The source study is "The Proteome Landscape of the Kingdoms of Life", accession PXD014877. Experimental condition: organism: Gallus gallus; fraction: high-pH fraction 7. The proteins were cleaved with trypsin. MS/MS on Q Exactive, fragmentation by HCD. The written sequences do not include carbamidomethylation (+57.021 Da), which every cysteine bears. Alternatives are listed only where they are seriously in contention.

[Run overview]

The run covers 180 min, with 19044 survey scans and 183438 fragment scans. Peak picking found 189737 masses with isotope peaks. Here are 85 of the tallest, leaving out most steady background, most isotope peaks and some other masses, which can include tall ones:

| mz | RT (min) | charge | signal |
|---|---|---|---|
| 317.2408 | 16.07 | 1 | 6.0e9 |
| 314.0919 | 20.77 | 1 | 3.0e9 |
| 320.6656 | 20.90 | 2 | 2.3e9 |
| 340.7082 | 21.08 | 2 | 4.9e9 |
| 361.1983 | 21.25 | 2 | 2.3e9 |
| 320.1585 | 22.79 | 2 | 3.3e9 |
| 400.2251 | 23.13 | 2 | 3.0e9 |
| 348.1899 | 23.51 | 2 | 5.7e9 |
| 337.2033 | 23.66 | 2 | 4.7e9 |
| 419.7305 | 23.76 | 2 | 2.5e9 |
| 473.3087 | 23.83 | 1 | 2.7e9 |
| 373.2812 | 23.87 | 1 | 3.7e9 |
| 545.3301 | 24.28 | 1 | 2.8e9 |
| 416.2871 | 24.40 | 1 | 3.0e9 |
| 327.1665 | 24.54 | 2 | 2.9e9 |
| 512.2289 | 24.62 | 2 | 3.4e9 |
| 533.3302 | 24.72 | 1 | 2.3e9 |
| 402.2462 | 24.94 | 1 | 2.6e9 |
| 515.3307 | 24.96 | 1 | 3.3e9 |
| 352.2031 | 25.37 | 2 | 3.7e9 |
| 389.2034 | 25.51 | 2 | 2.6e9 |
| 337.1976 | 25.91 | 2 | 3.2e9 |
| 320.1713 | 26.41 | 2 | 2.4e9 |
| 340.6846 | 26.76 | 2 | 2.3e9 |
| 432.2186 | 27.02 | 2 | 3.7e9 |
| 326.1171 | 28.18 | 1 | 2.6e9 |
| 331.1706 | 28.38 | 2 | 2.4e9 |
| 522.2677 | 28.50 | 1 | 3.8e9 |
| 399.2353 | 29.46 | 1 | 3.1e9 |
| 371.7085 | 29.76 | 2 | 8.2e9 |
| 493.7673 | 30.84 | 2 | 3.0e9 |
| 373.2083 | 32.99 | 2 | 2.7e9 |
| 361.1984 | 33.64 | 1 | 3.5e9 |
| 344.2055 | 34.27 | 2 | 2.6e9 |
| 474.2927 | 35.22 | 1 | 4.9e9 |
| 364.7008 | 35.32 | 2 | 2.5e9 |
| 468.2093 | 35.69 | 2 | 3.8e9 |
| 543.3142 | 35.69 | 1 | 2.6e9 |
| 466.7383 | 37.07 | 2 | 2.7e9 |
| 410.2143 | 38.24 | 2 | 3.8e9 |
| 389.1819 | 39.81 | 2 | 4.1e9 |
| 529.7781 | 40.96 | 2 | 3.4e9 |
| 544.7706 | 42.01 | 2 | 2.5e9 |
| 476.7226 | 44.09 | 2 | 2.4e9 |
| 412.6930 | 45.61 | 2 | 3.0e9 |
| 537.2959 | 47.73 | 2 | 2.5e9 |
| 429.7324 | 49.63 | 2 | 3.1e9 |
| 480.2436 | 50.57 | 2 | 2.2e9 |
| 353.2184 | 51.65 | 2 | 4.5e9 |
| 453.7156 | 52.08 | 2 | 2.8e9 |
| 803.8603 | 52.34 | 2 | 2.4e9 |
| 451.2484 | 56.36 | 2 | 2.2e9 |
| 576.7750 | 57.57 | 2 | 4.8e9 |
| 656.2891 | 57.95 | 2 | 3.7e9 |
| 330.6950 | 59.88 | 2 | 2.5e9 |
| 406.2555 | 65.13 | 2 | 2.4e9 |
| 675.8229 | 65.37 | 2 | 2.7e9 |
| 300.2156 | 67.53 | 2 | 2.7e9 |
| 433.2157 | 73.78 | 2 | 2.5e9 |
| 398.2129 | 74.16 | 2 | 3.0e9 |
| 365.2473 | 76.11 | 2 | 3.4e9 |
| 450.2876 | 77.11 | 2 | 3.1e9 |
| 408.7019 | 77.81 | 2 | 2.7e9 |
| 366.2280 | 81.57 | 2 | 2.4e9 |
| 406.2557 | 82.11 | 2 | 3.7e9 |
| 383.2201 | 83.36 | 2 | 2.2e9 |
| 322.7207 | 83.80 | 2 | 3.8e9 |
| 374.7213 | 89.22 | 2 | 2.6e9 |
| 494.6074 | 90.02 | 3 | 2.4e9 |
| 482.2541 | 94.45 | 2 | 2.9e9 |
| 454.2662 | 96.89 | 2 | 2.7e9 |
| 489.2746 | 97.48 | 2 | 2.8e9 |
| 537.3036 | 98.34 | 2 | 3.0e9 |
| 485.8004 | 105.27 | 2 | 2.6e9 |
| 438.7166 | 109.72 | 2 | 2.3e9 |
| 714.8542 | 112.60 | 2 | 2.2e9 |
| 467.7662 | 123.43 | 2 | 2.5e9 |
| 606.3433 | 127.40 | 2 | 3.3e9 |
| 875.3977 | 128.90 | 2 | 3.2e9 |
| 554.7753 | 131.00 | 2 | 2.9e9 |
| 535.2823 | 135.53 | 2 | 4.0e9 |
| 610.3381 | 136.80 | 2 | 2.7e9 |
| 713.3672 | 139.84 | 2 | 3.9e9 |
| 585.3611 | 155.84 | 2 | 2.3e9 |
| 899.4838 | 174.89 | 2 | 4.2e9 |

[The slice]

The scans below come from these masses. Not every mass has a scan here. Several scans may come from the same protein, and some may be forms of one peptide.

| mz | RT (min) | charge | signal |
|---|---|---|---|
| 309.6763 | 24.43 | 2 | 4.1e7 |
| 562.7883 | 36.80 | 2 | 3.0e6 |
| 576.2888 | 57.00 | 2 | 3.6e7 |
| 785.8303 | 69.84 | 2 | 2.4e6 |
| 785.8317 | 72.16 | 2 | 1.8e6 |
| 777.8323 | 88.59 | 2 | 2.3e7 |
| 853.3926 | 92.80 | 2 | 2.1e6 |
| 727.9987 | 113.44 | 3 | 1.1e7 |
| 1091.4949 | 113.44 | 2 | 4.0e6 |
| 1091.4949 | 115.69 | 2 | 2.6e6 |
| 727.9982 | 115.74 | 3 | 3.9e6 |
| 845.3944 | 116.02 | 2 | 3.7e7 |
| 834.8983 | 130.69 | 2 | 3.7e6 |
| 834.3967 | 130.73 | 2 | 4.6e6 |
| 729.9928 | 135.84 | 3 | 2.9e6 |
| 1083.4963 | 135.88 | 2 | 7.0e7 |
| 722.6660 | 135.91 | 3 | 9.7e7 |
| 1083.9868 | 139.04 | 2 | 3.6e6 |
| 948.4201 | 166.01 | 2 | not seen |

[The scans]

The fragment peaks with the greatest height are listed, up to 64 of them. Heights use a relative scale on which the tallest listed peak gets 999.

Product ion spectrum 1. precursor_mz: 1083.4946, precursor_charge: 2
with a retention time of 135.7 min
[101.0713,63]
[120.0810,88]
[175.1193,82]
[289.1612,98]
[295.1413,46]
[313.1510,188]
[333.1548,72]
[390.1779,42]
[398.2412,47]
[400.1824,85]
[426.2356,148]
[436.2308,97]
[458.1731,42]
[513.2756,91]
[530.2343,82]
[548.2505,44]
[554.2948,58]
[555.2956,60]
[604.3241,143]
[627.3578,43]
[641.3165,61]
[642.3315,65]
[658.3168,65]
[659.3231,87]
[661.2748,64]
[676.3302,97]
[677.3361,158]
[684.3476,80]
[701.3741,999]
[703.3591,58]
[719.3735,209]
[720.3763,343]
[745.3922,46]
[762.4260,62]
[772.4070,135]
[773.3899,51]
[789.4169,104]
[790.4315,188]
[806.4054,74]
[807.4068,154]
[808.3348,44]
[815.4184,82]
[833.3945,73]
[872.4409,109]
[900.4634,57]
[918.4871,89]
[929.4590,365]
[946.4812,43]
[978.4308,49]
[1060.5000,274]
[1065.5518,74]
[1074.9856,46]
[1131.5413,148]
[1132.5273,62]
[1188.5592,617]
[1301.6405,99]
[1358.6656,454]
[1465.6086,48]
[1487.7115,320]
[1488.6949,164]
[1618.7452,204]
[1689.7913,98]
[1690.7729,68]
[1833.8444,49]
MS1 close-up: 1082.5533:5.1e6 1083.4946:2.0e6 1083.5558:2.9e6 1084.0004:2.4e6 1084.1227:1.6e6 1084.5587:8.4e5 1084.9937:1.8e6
Peak annotations:
175.12,y1 +R
289.16,y2 +N
436.23,y3 +F
604.32,y5 +PA
701.37,y6 +P
815.42,y7 +N
872.44,y8 +G
929.46,y9 +G
1060.50,y10 +M
1131.54,y11 +A
1188.56,y12 +G
1301.64,y13 +L
1358.67,y14 +G
1487.71,y15 +E
1618.75,y16 +M
1689.79,y17 +A
1833.84,y19 +GS
333.15,b3 +FGQ
390.18,b4 +G
548.25,b6 +SA
808.33,b8 +ME
978.43,b10 +GL
1465.61,b16
684.35,y6-NH3
530.23,b6-H2O
661.27,b7-H2O
1074.99,precursor-NH3^2
101.07,imm(Q)
120.08,imm(F)
Possible identities:
#1 FGQGSAMEGLGAMGGNPPAFNR: 99%
Protein: Non-POU domain-containing octamer-binding protein (NONO, A0A8V0YZ19)

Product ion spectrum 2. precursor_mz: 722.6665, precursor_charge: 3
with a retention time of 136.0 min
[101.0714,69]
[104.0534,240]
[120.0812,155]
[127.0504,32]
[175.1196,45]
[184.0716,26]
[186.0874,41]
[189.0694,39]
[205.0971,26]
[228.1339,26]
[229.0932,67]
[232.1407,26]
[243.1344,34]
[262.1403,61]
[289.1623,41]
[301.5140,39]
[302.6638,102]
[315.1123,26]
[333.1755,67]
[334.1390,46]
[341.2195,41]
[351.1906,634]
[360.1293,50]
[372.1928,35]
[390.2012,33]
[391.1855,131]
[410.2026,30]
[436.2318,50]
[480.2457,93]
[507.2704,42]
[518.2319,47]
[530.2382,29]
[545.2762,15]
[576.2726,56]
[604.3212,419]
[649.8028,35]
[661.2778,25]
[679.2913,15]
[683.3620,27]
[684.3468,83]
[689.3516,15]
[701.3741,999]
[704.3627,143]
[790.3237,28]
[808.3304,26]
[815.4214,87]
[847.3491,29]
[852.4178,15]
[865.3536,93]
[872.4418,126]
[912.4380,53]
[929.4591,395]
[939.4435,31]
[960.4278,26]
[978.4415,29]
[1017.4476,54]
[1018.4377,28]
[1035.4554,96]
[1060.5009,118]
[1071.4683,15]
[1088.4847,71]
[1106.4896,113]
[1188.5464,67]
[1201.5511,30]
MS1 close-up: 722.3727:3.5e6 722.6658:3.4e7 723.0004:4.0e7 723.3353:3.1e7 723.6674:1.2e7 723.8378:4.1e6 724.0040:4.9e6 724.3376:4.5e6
Same neutral mass as scan 1, at another charge and at about the same time. Recurring here: scan 1's y3, y5, y6, y7, y8, y9, y10 and y12.
Peak annotations:
175.12,y1 +R
289.16,y2 +N
436.23,y3 +F
507.27,y4 +A
604.32,y5 +P
302.66,y5^2
701.37,y6 +P
351.19,y6^2
815.42,y7 +N
872.44,y8 +G
929.46,y9 +G
1060.50,y10 +M
1188.55,y12 +GA
205.10,b2 +FG
679.29,b7
808.33,b8 +E
865.35,b9 +G
978.44,b10 +L
1035.46,b11 +G
1106.49,b12 +A
684.35,y6-NH3
912.44,y9-NH3
530.24,b6-H2O
661.28,b7-H2O
790.32,b8-H2O
847.35,b9-H2O
960.43,b10-H2O
1017.45,b11-H2O
1018.44,b11-NH3
1088.48,b12-H2O
186.09,internal GQ
189.07,internal MG
228.13,internal GLG
229.09,internal GGN
101.07,imm(Q)
104.05,imm(M)
120.08,imm(F)
Possible identities:
#1 FGQGSAMEGLGAMGGNPPAFNR: 99%
Protein: Non-POU domain-containing octamer-binding protein (NONO, A0A8V0YZ19)

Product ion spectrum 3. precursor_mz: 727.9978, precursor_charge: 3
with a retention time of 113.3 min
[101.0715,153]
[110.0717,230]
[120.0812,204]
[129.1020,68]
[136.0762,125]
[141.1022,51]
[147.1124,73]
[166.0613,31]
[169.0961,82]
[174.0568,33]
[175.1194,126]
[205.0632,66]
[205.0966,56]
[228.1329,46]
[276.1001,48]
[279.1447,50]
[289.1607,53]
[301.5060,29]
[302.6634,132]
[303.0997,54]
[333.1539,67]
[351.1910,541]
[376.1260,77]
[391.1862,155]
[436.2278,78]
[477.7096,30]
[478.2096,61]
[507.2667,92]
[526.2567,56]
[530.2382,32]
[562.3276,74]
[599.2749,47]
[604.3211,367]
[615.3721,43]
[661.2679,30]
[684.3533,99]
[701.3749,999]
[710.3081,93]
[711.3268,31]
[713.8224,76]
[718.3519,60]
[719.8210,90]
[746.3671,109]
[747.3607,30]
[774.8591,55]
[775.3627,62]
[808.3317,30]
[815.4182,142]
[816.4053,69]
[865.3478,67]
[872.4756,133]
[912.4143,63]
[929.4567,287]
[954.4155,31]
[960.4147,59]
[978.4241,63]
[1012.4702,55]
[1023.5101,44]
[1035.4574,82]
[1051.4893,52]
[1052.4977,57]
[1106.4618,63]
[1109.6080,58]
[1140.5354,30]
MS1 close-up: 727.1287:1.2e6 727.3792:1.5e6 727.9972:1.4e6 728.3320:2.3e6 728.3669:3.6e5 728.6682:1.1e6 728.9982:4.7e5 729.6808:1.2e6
Compared with scan 2, the neutral mass is about 15.99 Da heavier. Recurring here: scan 2's y3, y4, y5, y5^2, y6, y6^2, y7 and y9.
Peak annotations:
175.12,y1 +R
289.16,y2 +N
436.23,y3 +F
507.27,y4 +A
604.32,y5 +P
302.66,y5^2
701.37,y6 +P
351.19,y6^2
815.42,y7 +N
929.46,y9 +GG
205.10,b2 +FG
333.15,b3 +Q
808.33,b8
865.35,b9 +G
978.42,b10 +L
1035.46,b11 +G
684.35,y6-NH3
912.41,y9-NH3
530.24,b6-H2O
661.27,b7-H2O
960.41,b10-H2O
141.10,internal PA-CO
169.10,internal PA
205.06,internal M[+15.9949]G
228.13,internal GLG
276.10,internal GAM[+15.9949]
376.13,internal M[+15.9949]GGN
101.07,imm(Q)
120.08,imm(F)
Possible identities:
#1 FGQGSAMEGLGAM[+15.9949]GGNPPAFNR: 99%
Protein: Non-POU domain-containing octamer-binding protein (NONO, A0A8V0YZ19)

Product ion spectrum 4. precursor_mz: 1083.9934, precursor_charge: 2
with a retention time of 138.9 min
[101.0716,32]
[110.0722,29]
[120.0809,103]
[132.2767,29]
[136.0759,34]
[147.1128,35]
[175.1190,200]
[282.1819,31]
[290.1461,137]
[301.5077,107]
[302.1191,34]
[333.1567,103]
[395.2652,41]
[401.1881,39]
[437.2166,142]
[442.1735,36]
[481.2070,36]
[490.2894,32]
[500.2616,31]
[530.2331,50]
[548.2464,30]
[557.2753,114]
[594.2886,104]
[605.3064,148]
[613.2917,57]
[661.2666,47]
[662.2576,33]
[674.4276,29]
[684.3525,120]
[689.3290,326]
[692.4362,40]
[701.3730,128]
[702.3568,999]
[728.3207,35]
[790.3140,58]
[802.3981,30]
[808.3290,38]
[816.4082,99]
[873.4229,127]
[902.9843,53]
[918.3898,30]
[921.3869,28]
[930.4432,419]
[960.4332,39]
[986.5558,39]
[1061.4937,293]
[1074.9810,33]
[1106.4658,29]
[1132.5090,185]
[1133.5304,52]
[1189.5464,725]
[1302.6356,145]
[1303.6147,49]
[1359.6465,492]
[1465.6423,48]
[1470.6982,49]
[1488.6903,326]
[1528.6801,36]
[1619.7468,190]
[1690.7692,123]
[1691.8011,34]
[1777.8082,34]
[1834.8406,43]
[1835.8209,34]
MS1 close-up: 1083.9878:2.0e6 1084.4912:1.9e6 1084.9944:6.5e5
Compared with scan 2, the neutral mass is about 0.99 Da heavier. Shared peaks include that scan's b8 and y1. Shifted by that mass: scan 2's y3 to 437.22, y5 to 605.31, y6 to 702.36, y7 to 816.41, y8 to 873.42.
Peak annotations:
175.12,y1 +R
290.15,y2 +N[+0.9840]
437.22,y3 +F
605.31,y5 +PA
702.36,y6 +P
816.41,y7 +N
873.42,y8 +G
930.44,y9 +G
1061.49,y10 +M
1132.51,y11 +A
1189.55,y12 +G
1302.64,y13 +L
1359.65,y14 +G
1488.69,y15 +E
1619.75,y16 +M
1690.77,y17 +A
1777.81,y18 +S
1834.84,y19 +G
333.16,b3 +FGQ
548.25,b6 +GSA
808.33,b8 +ME
1465.64,b16
1470.70,y15-H2O
530.23,b6-H2O
661.27,b7-H2O
662.26,b7-NH3
790.31,b8-H2O
960.43,b10-H2O
1074.98,precursor-H2O^2
101.07,imm(Q)
120.08,imm(F)
Possible identities:
#1 FGQGSAMEGLGAMGGNPPAFN[+0.9840]R: 99%
Protein: Non-POU domain-containing octamer-binding protein (NONO, A0A8V0YZ19)

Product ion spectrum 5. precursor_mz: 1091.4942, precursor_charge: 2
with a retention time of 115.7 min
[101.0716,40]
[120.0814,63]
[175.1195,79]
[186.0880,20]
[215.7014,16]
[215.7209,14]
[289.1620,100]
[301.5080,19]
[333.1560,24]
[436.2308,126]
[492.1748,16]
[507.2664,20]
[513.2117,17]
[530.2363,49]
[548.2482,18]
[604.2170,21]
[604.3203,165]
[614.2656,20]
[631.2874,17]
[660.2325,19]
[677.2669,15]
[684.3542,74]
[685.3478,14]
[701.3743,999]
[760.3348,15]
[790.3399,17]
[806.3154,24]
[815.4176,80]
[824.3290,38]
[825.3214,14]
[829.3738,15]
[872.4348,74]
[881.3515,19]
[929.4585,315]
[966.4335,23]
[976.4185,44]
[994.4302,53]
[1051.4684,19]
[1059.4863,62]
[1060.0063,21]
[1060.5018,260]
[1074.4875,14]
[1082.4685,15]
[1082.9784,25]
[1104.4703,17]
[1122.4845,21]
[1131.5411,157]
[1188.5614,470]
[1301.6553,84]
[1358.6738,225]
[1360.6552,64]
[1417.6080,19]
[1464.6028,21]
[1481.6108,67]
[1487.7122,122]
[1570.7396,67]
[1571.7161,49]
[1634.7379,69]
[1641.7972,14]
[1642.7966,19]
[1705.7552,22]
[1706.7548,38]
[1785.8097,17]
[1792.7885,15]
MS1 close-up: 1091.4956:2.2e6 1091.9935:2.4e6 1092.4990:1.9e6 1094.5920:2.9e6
Same neutral mass as scan 3, in a different charge state, but 2 min later. A modification may sit on another residue here, which would move the fragments between the two sites. Shared peaks include scan 3's y1, y2, y3, y4, y5, y6, y7 and y9.
Peak annotations:
175.12,y1 +R
289.16,y2 +N
436.23,y3 +F
507.27,y4 +A
604.32,y5 +P
701.37,y6 +P
815.42,y7 +N
872.43,y8 +G
929.46,y9 +G
1060.50,y10 +M
1131.54,y11 +A
1188.56,y12 +G
1301.66,y13 +L
1358.67,y14 +G
1487.71,y15 +E
1634.74,y16 +M[+15.9949]
1705.76,y17 +A
1792.79,y18 +S
333.16,b3 +FGQ
548.25,b6 +GSA
824.33,b8 +M[+15.9949]E
881.35,b9 +G
994.43,b10 +L
1051.47,b11 +G
1122.48,b12 +A
1481.61,b16
684.35,y6-NH3
1570.74,y16-CH4SO
530.24,b6-H2O
631.29,b7-CH4SO
677.27,b7-H2O
806.32,b8-H2O
976.42,b10-H2O
1104.47,b12-H2O
1464.60,b16-NH3
966.43,a10
1082.98,precursor-NH3^2
186.09,internal GQ
101.07,imm(Q)
120.08,imm(F)
1706.75,y17 isotope
Possible identities:
#1 FGQGSAM[+15.9949]EGLGAMGGNPPAFNR: 99%
Protein: Non-POU domain-containing octamer-binding protein (NONO, A0A8V0YZ19)

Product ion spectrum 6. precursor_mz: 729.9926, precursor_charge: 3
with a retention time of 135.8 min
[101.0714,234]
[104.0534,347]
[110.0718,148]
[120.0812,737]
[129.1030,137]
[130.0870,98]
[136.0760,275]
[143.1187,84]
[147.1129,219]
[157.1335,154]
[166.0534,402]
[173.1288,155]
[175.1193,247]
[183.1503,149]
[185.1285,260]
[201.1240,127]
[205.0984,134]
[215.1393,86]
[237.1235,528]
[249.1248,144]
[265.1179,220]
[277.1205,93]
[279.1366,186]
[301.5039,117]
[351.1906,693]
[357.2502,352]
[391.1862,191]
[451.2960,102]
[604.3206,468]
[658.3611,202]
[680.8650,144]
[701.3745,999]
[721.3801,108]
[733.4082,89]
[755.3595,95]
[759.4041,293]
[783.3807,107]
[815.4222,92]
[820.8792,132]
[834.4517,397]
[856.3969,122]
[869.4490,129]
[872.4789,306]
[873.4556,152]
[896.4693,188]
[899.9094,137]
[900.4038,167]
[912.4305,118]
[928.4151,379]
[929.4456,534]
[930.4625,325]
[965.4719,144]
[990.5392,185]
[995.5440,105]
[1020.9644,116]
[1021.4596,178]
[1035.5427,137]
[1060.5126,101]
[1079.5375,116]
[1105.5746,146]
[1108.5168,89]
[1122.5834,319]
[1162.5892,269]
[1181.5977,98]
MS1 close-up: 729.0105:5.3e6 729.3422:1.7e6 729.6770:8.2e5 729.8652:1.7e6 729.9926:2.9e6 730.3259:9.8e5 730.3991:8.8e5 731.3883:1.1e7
Against scan 2, the neutral mass is about 21.98 Da heavier. The peaks in common include that scan's b2, y1, y5, y6, y6^2, y7, y9 and y10.
Peak annotations:
175.12,y1 +R
604.32,y5
701.37,y6 +P
351.19,y6^2
815.42,y7 +N
929.45,y9 +GG
1060.51,y10 +M
755.36,y15^2
820.88,y16^2 +M
856.40,y17^2 +A
899.91,y18^2 +S
928.42,y19^2 +G
1020.96,y21^2 +GQ
205.10,b2 +FG
912.43,y9-NH3
101.07,imm(Q)
104.05,imm(M)
120.08,imm(F)
900.40,y18^2 isotope
1021.46,y21^2 isotope
Possible identities:
#1 FGQGSAMEGLGAMGGNPPAFNR + a sodium ion in place of a proton (+21.982 Da) (site open): 90%
Protein: Non-POU domain-containing octamer-binding protein (NONO, A0A8V0YZ19)

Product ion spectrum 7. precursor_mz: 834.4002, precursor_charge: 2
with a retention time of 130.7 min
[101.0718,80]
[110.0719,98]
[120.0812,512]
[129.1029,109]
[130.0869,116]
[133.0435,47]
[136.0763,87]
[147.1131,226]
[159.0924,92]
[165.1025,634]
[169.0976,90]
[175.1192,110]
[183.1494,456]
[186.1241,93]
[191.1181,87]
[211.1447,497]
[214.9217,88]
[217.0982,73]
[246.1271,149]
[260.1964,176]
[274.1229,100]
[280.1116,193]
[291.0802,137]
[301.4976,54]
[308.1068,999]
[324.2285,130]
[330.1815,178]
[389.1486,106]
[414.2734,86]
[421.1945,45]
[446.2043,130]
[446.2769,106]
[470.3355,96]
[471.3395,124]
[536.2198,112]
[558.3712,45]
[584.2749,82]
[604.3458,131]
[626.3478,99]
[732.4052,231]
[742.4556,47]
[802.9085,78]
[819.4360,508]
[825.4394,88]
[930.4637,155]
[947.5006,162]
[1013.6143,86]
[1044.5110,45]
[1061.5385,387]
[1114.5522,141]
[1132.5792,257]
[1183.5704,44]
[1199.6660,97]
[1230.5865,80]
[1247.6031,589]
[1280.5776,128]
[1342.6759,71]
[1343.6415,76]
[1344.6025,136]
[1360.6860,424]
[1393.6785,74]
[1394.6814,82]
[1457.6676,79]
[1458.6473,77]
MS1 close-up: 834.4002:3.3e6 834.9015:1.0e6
Peak annotations:
147.11,y1 +K
260.20,y2 +L
446.28,y3 +W
604.35,y5 +GT
732.41,y7 +GA
819.44,y8 +S
947.50,y9 +Q
1061.54,y10 +N
1132.58,y11 +A
1247.60,y12 +D
1360.69,y13 +I
308.11,b2 +FC
421.19,b3 +I
536.22,b4 +D
129.10,y1-H2O
130.09,y1-NH3
930.46,y9-NH3
1044.51,y10-NH3
1230.59,y12-NH3
1342.68,y13-H2O
280.11,a2
246.13,internal CI-CO
274.12,internal CI
389.15,internal CID
101.07,imm(Q)
120.08,imm(F)
133.04,imm(C(cam))
159.09,imm(W)
Possible identities:
#1 FCIDANQSGAGTWLK: 90%
Protein: PR/SET domain 16 (PRDM16, A0A3Q3AHL1)

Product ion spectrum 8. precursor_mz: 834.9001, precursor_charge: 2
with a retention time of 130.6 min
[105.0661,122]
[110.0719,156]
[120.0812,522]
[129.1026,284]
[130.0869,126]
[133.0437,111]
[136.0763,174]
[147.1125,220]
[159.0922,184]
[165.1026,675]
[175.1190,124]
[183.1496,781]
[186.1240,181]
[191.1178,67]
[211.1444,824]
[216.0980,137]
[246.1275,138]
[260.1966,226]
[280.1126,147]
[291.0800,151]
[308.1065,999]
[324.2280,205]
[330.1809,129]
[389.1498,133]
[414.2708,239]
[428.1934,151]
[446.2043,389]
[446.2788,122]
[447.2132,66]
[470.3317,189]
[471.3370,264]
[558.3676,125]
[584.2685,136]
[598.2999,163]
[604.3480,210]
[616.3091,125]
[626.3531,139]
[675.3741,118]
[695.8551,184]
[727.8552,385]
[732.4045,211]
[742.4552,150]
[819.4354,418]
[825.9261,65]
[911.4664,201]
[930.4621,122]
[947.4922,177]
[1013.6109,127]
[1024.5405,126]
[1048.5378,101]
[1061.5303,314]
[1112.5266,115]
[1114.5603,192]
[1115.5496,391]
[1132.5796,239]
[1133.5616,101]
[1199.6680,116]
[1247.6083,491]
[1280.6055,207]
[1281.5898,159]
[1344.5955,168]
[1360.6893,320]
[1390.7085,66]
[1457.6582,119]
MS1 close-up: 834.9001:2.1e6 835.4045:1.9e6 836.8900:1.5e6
Peak annotations:
147.11,y1 +K
260.20,y2 +L
446.28,y3 +W
604.35,y5 +GT
675.37,y6 +A
732.40,y7 +G
819.44,y8 +S
947.49,y9 +Q
1061.53,y10 +N
1132.58,y11 +A
1247.61,y12 +D
1360.69,y13 +I
308.11,b2 +FC
129.10,y1-H2O
130.09,y1-NH3
930.46,y9-NH3
1114.56,y11-H2O
1115.55,y11-NH3
280.11,a2
216.10,internal SGA
389.15,internal CID
120.08,imm(F)
133.04,imm(C(cam))
159.09,imm(W)
Possible identities:
#1 FCIDANQSGAGTWLK picked at isotope +1: 99%
Protein: PR/SET domain 16 (PRDM16, A0A3Q3AHL1)

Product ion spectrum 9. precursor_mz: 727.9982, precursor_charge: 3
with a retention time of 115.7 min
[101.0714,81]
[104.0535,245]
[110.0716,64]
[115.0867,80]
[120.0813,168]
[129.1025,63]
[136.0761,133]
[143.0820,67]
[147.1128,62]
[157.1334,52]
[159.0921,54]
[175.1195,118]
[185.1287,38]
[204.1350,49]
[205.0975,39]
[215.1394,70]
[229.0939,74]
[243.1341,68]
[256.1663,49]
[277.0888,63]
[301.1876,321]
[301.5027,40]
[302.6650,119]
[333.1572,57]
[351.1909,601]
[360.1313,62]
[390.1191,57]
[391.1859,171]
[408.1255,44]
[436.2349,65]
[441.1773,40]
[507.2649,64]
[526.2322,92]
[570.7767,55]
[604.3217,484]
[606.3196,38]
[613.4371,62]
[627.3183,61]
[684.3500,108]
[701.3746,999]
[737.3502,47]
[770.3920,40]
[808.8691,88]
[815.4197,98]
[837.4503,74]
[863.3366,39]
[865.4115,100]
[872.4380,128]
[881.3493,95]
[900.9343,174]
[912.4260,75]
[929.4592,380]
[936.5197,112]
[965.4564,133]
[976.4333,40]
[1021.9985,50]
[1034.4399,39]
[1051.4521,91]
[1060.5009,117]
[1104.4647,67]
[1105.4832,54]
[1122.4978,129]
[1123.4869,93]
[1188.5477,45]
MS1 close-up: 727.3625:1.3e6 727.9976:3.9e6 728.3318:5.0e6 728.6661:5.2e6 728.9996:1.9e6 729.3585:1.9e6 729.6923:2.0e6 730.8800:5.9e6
The same neutral mass as scan 5, in a different charge state and at about the same time. Recurring here: that scan's y4, y5, y6, y7, y8, y9, y10 and y12.
Peak annotations:
175.12,y1 +R
436.23,y3 +FN
507.26,y4 +A
604.32,y5 +P
302.67,y5^2
701.37,y6 +P
351.19,y6^2
815.42,y7 +N
872.44,y8 +G
929.46,y9 +G
1060.50,y10 +M
1188.55,y12 +GA
205.10,b2 +FG
333.16,b3 +Q
881.35,b9
1051.45,b11 +LG
1122.50,b12 +A
684.35,y6-NH3
912.43,y9-NH3
808.87,y16-H2O^2
863.34,b9-H2O
229.09,internal GGN
360.13,internal MGGN
101.07,imm(Q)
104.05,imm(M)
120.08,imm(F)
Possible identities:
#1 FGQGSAM[+15.9949]EGLGAMGGNPPAFNR: 99%
Protein: Non-POU domain-containing octamer-binding protein (NONO, A0A8V0YZ19)

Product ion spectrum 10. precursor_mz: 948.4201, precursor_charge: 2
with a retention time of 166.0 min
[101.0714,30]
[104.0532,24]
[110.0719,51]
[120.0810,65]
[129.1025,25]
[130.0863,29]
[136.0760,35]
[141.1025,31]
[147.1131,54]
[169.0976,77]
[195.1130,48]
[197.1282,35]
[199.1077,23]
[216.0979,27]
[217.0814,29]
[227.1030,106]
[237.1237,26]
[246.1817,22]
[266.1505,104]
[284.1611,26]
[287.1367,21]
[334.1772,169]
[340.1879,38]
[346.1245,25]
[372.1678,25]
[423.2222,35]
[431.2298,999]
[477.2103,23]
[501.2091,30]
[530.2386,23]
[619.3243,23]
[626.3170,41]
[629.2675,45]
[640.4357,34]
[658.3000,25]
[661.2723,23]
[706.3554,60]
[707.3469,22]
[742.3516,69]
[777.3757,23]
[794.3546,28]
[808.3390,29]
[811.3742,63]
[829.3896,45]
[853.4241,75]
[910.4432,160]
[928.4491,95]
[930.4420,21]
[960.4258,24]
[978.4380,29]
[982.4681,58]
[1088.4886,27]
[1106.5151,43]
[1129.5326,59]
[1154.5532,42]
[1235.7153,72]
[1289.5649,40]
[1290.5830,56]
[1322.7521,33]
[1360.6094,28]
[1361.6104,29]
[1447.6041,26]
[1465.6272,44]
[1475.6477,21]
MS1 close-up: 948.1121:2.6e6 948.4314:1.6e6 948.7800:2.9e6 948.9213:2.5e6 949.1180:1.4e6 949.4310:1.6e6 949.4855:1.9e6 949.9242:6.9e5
Relative to scan 1, the neutral mass is about 270.15 Da lighter. Recurring here: scan 1's b8, b10 and b16. Shifted by that mass: that scan's y5 to 334.18 (y3 here), y6 to 431.23 (y4 here).
Peak annotations:
237.12,y2 +AF
334.18,y3 +P
431.23,y4 +P
477.21,b5
808.34,b8 +AME
978.44,b10 +GL
1465.63,b16
372.17,b4-H2O
530.24,b6-H2O
661.27,b7-H2O
960.43,b10-H2O
1088.49,b12-H2O
1447.60,b16-H2O
141.10,internal PA-CO
169.10,internal PA
195.11,internal PP
216.10,internal GSA
266.15,internal PPA
101.07,imm(Q)
104.05,imm(M)
120.08,imm(F)
Possible identities:
#1 FGQGSAMEGLGAMGGNPPAF: 90%
Protein: Non-POU domain-containing octamer-binding protein (NONO, A0A8V0YZ19)

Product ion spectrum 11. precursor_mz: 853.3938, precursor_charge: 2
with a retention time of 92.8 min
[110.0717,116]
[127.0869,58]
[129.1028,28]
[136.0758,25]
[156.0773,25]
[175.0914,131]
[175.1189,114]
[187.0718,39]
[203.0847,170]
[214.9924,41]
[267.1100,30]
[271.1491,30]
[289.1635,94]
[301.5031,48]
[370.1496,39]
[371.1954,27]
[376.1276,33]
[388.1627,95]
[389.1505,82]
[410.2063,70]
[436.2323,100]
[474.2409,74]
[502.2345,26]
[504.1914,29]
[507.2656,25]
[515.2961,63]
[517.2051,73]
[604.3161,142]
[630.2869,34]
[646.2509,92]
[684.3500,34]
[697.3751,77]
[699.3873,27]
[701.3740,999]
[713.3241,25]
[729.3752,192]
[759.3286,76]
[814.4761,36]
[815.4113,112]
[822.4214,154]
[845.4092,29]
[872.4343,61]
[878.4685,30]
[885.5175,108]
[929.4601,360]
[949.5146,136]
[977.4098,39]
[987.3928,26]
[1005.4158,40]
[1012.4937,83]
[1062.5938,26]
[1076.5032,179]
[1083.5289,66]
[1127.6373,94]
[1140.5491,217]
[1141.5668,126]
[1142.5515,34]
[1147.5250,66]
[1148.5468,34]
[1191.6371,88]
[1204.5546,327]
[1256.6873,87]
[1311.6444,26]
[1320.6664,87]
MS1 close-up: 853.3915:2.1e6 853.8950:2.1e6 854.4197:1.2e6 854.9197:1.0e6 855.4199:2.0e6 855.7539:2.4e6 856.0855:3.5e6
Compared with scan 3, the neutral mass is about 476.20 Da lighter. The peaks in common include that scan's y1, y2, y3, y4, y5, y6, y7 and y9. Moved by the same mass: that scan's b9 to 389.15 (b4 here), b10 to 502.23 (b5 here).
Peak annotations:
175.12,y1 +R
289.16,y2 +N
436.23,y3 +F
507.27,y4 +A
604.32,y5 +P
701.37,y6 +P
815.41,y7 +N
872.43,y8 +G
929.46,y9 +G
1076.50,y10 +M[+15.9949]
1147.53,y11 +A
1204.55,y12 +G
203.08,b2 +AM
389.15,b4 +EG
502.23,b5 +L
630.29,b7 +GA
1005.42,b11
271.15,y2-H2O
684.35,y6-NH3
1012.49,y10-CH4SO
1083.53,y11-CH4SO
1140.55,y12-CH4SO
759.33,b8-H2O
987.39,b11-H2O
175.09,a2
474.24,a5
187.07,internal EG
376.13,internal M[+15.9949]GGN
Possible identities:
#1 AMEGLGAM[+15.9949]GGNPPAFNR: 99%
Protein: Non-POU domain-containing octamer-binding protein (NONO, A0A8V0YZ19)

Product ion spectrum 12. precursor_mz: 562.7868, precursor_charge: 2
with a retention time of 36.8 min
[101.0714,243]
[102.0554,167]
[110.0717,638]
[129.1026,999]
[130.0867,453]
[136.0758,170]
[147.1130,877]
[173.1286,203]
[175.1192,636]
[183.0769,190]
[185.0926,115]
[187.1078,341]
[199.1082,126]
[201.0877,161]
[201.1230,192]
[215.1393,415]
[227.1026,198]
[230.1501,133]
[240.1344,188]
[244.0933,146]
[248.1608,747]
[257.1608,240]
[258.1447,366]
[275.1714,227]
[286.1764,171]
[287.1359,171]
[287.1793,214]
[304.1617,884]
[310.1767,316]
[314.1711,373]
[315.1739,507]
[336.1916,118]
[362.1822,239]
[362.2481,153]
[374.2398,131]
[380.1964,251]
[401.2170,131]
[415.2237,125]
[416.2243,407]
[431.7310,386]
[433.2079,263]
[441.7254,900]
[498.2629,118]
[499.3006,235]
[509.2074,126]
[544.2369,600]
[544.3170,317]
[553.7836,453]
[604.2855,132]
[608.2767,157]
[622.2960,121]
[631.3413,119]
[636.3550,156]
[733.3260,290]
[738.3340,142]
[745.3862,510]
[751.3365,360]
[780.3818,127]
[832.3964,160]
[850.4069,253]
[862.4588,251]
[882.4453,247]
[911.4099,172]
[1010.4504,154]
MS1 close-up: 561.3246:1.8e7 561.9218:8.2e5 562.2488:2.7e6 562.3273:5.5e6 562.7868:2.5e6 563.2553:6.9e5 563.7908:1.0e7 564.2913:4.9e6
Peak annotations:
147.11,y1 +K
275.17,y2 +Q
374.24,y3 +V
631.34,y5 +QE
745.39,y6 +N
882.45,y7 +H
441.73,y7^2
498.26,y8^2 +L
380.20,b3 +ELH
622.30,b5 +NQ
751.34,b6 +E
850.41,b7 +V
129.10,y1-H2O
130.09,y1-NH3
257.16,y2-H2O
258.14,y2-NH3
433.21,y7-NH3^2
362.18,b3-H2O
604.29,b5-H2O
733.33,b6-H2O
832.40,b7-H2O
102.06,a1
215.14,a2
553.78,precursor-H2O^2
509.21,internal HNQE
101.07,imm(Q)
110.07,imm(H)
Possible identities:
#1 ELHNQEVQK: 99%
Protein: Non-POU domain-containing octamer-binding protein (NONO, A0A8V0YZ19)

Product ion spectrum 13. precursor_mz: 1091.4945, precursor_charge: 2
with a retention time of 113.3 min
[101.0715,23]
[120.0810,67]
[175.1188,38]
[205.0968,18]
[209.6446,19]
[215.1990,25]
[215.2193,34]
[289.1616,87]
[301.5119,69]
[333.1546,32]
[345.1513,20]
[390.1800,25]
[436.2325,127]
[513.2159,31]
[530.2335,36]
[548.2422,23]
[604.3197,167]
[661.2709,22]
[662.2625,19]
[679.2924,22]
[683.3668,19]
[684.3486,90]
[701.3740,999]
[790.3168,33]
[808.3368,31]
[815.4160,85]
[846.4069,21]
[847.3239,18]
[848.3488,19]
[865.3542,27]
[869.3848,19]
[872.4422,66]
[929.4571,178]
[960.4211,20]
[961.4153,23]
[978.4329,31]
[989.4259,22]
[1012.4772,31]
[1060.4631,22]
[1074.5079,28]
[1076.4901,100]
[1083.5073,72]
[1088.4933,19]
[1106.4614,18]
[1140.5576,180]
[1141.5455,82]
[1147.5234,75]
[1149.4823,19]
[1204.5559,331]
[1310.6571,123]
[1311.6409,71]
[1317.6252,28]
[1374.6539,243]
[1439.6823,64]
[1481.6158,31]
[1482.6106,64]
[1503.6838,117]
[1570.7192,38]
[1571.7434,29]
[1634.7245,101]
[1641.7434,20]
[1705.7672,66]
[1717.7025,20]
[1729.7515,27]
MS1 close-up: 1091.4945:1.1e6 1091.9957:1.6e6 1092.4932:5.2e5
Same precursor as scan 5, but 2 min earlier. A modification may sit on another residue here, which would move the fragments between the two sites. The peaks in common include scan 5's y3, y5, y6, y7, y8, y9, y16 and y17.
Peak annotations:
175.12,y1 +R
289.16,y2 +N
436.23,y3 +F
604.32,y5 +PA
701.37,y6 +P
815.42,y7 +N
872.44,y8 +G
929.46,y9 +G
1076.49,y10 +M[+15.9949]
1147.52,y11 +A
1204.56,y12 +G
1317.63,y13 +L
1374.65,y14 +G
1503.68,y15 +E
1634.72,y16 +M
1705.77,y17 +A
205.10,b2 +FG
333.15,b3 +Q
390.18,b4 +G
548.24,b6 +SA
679.29,b7 +M
808.34,b8 +E
865.35,b9 +G
978.43,b10 +L
1481.62,b16
684.35,y6-NH3
1140.56,y12-CH4SO
1310.66,y14-CH4SO
530.23,b6-H2O
661.27,b7-H2O
662.26,b7-NH3
790.32,b8-H2O
847.32,b9-H2O
960.42,b10-H2O
961.42,b10-NH3
1088.49,b12-H2O
1729.75,b19-NH3
101.07,imm(Q)
120.08,imm(F)
Possible identities:
#1 FGQGSAMEGLGAM[+15.9949]GGNPPAFNR: 99%
Protein: Non-POU domain-containing octamer-binding protein (NONO, A0A8V0YZ19)

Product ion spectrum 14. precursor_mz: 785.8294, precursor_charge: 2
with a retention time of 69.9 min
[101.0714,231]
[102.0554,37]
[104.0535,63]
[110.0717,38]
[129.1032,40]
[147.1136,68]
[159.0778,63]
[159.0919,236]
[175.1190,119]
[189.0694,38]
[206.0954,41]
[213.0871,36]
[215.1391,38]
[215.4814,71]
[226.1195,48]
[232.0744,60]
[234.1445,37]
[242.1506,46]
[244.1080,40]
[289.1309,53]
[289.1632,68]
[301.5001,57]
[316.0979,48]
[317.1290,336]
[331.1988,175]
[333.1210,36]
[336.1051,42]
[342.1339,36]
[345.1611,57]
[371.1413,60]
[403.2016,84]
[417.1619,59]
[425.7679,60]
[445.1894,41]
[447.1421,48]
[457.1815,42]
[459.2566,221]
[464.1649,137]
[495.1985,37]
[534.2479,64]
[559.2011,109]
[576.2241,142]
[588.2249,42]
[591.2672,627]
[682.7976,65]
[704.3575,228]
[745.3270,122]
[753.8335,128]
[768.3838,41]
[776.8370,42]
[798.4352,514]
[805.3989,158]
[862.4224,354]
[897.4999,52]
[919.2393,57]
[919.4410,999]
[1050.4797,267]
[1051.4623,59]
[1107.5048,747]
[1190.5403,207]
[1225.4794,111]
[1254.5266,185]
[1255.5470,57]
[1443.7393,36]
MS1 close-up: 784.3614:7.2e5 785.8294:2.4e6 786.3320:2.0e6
Peak annotations:
175.12,y1 +R
289.16,y2 +N
403.20,y3 +N
534.25,y4 +M
591.27,y5 +G
704.36,y6 +I
805.40,y7 +T
862.42,y8 +G
919.44,y9 +G
1050.48,y10 +M
1107.50,y11 +G
1254.53,y12 +M[+15.9949]
189.07,b2 +MG
317.13,b3 +Q
464.16,b4 +M[+15.9949]
1190.54,y12-CH4SO
682.80,y13-H2O^2
447.14,b4-NH3
588.22,b6-CH4SO
289.13,a3
753.83,precursor-CH4SO^2
776.84,precursor-H2O^2
159.08,internal GT
215.14,internal TI
333.12,internal GQM[+15.9949]
336.11,internal M[+15.9949]GM
101.07,imm(Q)
104.05,imm(M)
Possible identities:
#1 MGQM[+15.9949]GMGGTIGMNNR: 90%
Protein: Non-POU domain-containing octamer-binding protein (NONO, A0A8V0YZ19)

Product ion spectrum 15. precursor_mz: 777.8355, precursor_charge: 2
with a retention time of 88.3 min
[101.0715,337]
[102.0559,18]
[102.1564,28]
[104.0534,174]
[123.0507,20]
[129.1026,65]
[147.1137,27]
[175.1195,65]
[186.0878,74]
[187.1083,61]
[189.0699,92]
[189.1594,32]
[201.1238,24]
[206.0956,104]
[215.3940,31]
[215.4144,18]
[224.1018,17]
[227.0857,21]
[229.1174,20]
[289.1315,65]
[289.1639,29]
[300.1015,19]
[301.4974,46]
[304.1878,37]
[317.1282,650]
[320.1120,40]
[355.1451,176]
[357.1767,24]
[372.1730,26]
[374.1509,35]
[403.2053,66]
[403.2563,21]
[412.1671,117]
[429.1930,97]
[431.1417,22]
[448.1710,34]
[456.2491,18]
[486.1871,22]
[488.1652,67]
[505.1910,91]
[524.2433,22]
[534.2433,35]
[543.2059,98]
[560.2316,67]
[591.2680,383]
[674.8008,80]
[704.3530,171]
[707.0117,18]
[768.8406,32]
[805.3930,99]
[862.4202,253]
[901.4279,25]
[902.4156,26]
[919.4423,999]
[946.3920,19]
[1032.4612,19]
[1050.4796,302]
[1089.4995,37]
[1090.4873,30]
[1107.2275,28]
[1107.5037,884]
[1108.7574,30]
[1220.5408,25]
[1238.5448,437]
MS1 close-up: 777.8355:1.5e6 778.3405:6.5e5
Compared with scan 14, this peptide measures about 15.99 Da lighter. The peaks in common include scan 14's y4, y5, y6, y7, y8, y9, y10 and y11. Shifted by that mass: that scan's b4 to 448.17, y12 to 1238.54.
Peak annotations:
175.12,y1 +R
289.16,y2 +N
403.21,y3 +N
534.24,y4 +M
591.27,y5 +G
704.35,y6 +I
805.39,y7 +T
862.42,y8 +G
919.44,y9 +G
1050.48,y10 +M
1107.50,y11 +G
1238.54,y12 +M
189.07,b2 +MG
317.13,b3 +Q
448.17,b4 +M
505.19,b5 +G
901.43,y9-H2O
902.42,y9-NH3
1089.50,y11-H2O
1090.49,y11-NH3
1220.54,y12-H2O
674.80,y13-H2O^2
300.10,b3-NH3
431.14,b4-NH3
488.17,b5-NH3
946.39,b10-H2O
289.13,a3
186.09,internal GQ
320.11,internal MGM
374.15,internal GQMG
101.07,imm(Q)
104.05,imm(M)
Possible identities:
#1 MGQMGMGGTIGMNNR: 99%
Protein: Non-POU domain-containing octamer-binding protein (NONO, A0A8V0YZ19)

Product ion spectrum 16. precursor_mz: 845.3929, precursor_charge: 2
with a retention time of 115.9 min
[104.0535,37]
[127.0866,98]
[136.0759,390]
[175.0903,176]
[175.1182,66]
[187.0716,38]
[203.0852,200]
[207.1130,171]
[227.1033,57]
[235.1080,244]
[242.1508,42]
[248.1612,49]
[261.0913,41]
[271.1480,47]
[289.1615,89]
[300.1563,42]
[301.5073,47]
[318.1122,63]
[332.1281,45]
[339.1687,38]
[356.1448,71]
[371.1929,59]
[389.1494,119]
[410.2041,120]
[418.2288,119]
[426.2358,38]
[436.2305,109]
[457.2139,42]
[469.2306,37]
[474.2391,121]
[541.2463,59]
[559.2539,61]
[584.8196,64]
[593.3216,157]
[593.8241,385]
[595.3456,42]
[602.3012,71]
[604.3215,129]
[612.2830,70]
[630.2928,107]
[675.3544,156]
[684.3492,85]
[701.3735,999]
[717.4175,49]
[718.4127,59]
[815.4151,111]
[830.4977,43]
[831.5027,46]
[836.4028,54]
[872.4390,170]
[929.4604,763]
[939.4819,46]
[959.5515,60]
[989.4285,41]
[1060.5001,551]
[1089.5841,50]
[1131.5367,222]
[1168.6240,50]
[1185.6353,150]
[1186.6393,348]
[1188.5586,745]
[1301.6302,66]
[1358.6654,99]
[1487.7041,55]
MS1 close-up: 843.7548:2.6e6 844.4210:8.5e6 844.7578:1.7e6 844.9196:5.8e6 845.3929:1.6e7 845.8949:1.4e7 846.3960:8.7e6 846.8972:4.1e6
Compared with scan 11, this peptide measures about 16.00 Da lighter. The peaks in common include scan 11's y1, y2, y3, y5, y6, y7, y8 and y9. Shifted by that mass: that scan's y10 to 1060.50, y11 to 1131.54, y12 to 1188.56.
Peak annotations:
175.12,y1 +R
289.16,y2 +N
436.23,y3 +F
604.32,y5 +PA
701.37,y6 +P
815.42,y7 +N
872.44,y8 +G
929.46,y9 +G
1060.50,y10 +M
1131.54,y11 +A
1188.56,y12 +G
1358.67,y14 +GL
1487.70,y15 +E
203.09,b2 +AM
332.13,b3 +E
389.15,b4 +G
559.25,b6 +LG
630.29,b7 +A
684.35,y6-NH3
541.25,b6-H2O
612.28,b7-H2O
175.09,a2
602.30,a7
187.07,internal EG
242.15,internal LGA
261.09,internal ME
300.16,internal EGL
318.11,internal MEG
104.05,imm(M)
Possible identities:
#1 AMEGLGAMGGNPPAFNR: 99%
Protein: Non-POU domain-containing octamer-binding protein (NONO, A0A8V0YZ19)

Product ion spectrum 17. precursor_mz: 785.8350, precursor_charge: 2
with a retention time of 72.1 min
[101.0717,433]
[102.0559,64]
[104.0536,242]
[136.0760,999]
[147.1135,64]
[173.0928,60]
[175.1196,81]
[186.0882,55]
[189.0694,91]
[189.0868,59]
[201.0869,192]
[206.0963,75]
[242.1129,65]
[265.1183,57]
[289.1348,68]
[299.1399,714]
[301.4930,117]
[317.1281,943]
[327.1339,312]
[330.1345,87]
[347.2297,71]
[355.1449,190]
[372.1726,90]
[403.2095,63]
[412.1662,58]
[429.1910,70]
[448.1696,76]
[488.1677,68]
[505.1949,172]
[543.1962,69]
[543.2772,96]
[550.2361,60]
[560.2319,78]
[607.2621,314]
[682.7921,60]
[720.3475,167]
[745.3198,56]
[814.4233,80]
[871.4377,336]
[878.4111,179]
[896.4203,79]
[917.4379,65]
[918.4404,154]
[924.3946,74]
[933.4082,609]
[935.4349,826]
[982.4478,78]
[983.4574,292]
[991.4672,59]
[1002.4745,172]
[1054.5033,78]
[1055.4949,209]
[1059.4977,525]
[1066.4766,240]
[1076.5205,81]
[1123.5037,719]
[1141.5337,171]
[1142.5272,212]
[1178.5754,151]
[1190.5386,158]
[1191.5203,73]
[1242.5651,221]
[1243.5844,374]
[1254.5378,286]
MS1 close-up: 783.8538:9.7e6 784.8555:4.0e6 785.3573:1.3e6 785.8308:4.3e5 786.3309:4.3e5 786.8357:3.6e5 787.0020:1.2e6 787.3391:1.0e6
The same precursor as scan 14, but 2 min later. A modification may sit on another residue here, which would move the fragments between the two sites. Shared peaks include scan 14's b2, b3, y1, y3 and y12.
Peak annotations:
175.12,y1 +R
403.21,y3 +NN
550.24,y4 +M[+15.9949]
607.26,y5 +G
720.35,y6 +I
878.41,y8 +GT
935.43,y9 +G
1066.48,y10 +M
1123.50,y11 +G
1254.54,y12 +M
189.07,b2 +MG
317.13,b3 +Q
448.17,b4 +M
505.19,b5 +G
871.44,y9-CH4SO
917.44,y9-H2O
1002.47,y10-CH4SO
1059.50,y11-CH4SO
1190.54,y12-CH4SO
682.79,y13-H2O^2
488.17,b5-NH3
289.13,a3
101.07,imm(Q)
104.05,imm(M)
Possible identities:
#1 MGQMGMGGTIGM[+15.9949]NNR: 99%
Protein: Non-POU domain-containing octamer-binding protein (NONO, A0A8V0YZ19)

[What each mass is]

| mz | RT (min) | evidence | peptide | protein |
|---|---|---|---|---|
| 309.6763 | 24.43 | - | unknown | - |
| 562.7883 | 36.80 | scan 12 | ELHNQEVQK | NONO |
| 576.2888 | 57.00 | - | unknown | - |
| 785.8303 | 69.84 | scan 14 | MGQM[+15.9949]GMGGTIGMNNR | NONO |
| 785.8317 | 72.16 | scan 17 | MGQMGMGGTIGM[+15.9949]NNR | NONO |
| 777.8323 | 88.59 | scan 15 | MGQMGMGGTIGMNNR | NONO |
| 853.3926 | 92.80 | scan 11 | AMEGLGAM[+15.9949]GGNPPAFNR | NONO |
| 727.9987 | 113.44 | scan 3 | FGQGSAMEGLGAM[+15.9949]GGNPPAFNR | NONO |
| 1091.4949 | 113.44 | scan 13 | FGQGSAMEGLGAM[+15.9949]GGNPPAFNR | NONO |
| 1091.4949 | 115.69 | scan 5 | FGQGSAM[+15.9949]EGLGAMGGNPPAFNR | NONO |
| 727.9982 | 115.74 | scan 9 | FGQGSAM[+15.9949]EGLGAMGGNPPAFNR | NONO |
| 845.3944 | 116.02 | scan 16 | AMEGLGAMGGNPPAFNR | NONO |
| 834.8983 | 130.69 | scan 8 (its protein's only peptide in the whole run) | FCIDANQSGAGTWLK picked at isotope +1 | PRDM16 (rests on one peptide) |
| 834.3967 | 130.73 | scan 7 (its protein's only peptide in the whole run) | FCIDANQSGAGTWLK | PRDM16 (rests on one peptide) |
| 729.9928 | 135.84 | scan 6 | FGQGSAMEGLGAMGGNPPAFNR with a sodium ion in place of a proton (+21.982 Da) (unlocalised) | NONO |
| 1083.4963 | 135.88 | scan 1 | FGQGSAMEGLGAMGGNPPAFNR | NONO |
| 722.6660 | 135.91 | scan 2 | FGQGSAMEGLGAMGGNPPAFNR | NONO |
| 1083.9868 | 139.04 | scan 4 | FGQGSAMEGLGAMGGNPPAFN[+0.9840]R | NONO |
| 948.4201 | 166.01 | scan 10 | FGQGSAMEGLGAMGGNPPAF | NONO |

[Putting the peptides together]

- Scans 1, 2, 3, 4, 5, 6, 9, 10, 11, 12, 13, 14, 15, 16 and 17: 5 peptides of Non-POU domain-containing octamer-binding protein (NONO, A0A8V0YZ19). These scans cover residues 369-377, 426-440 and 478-499 of its 514 residues.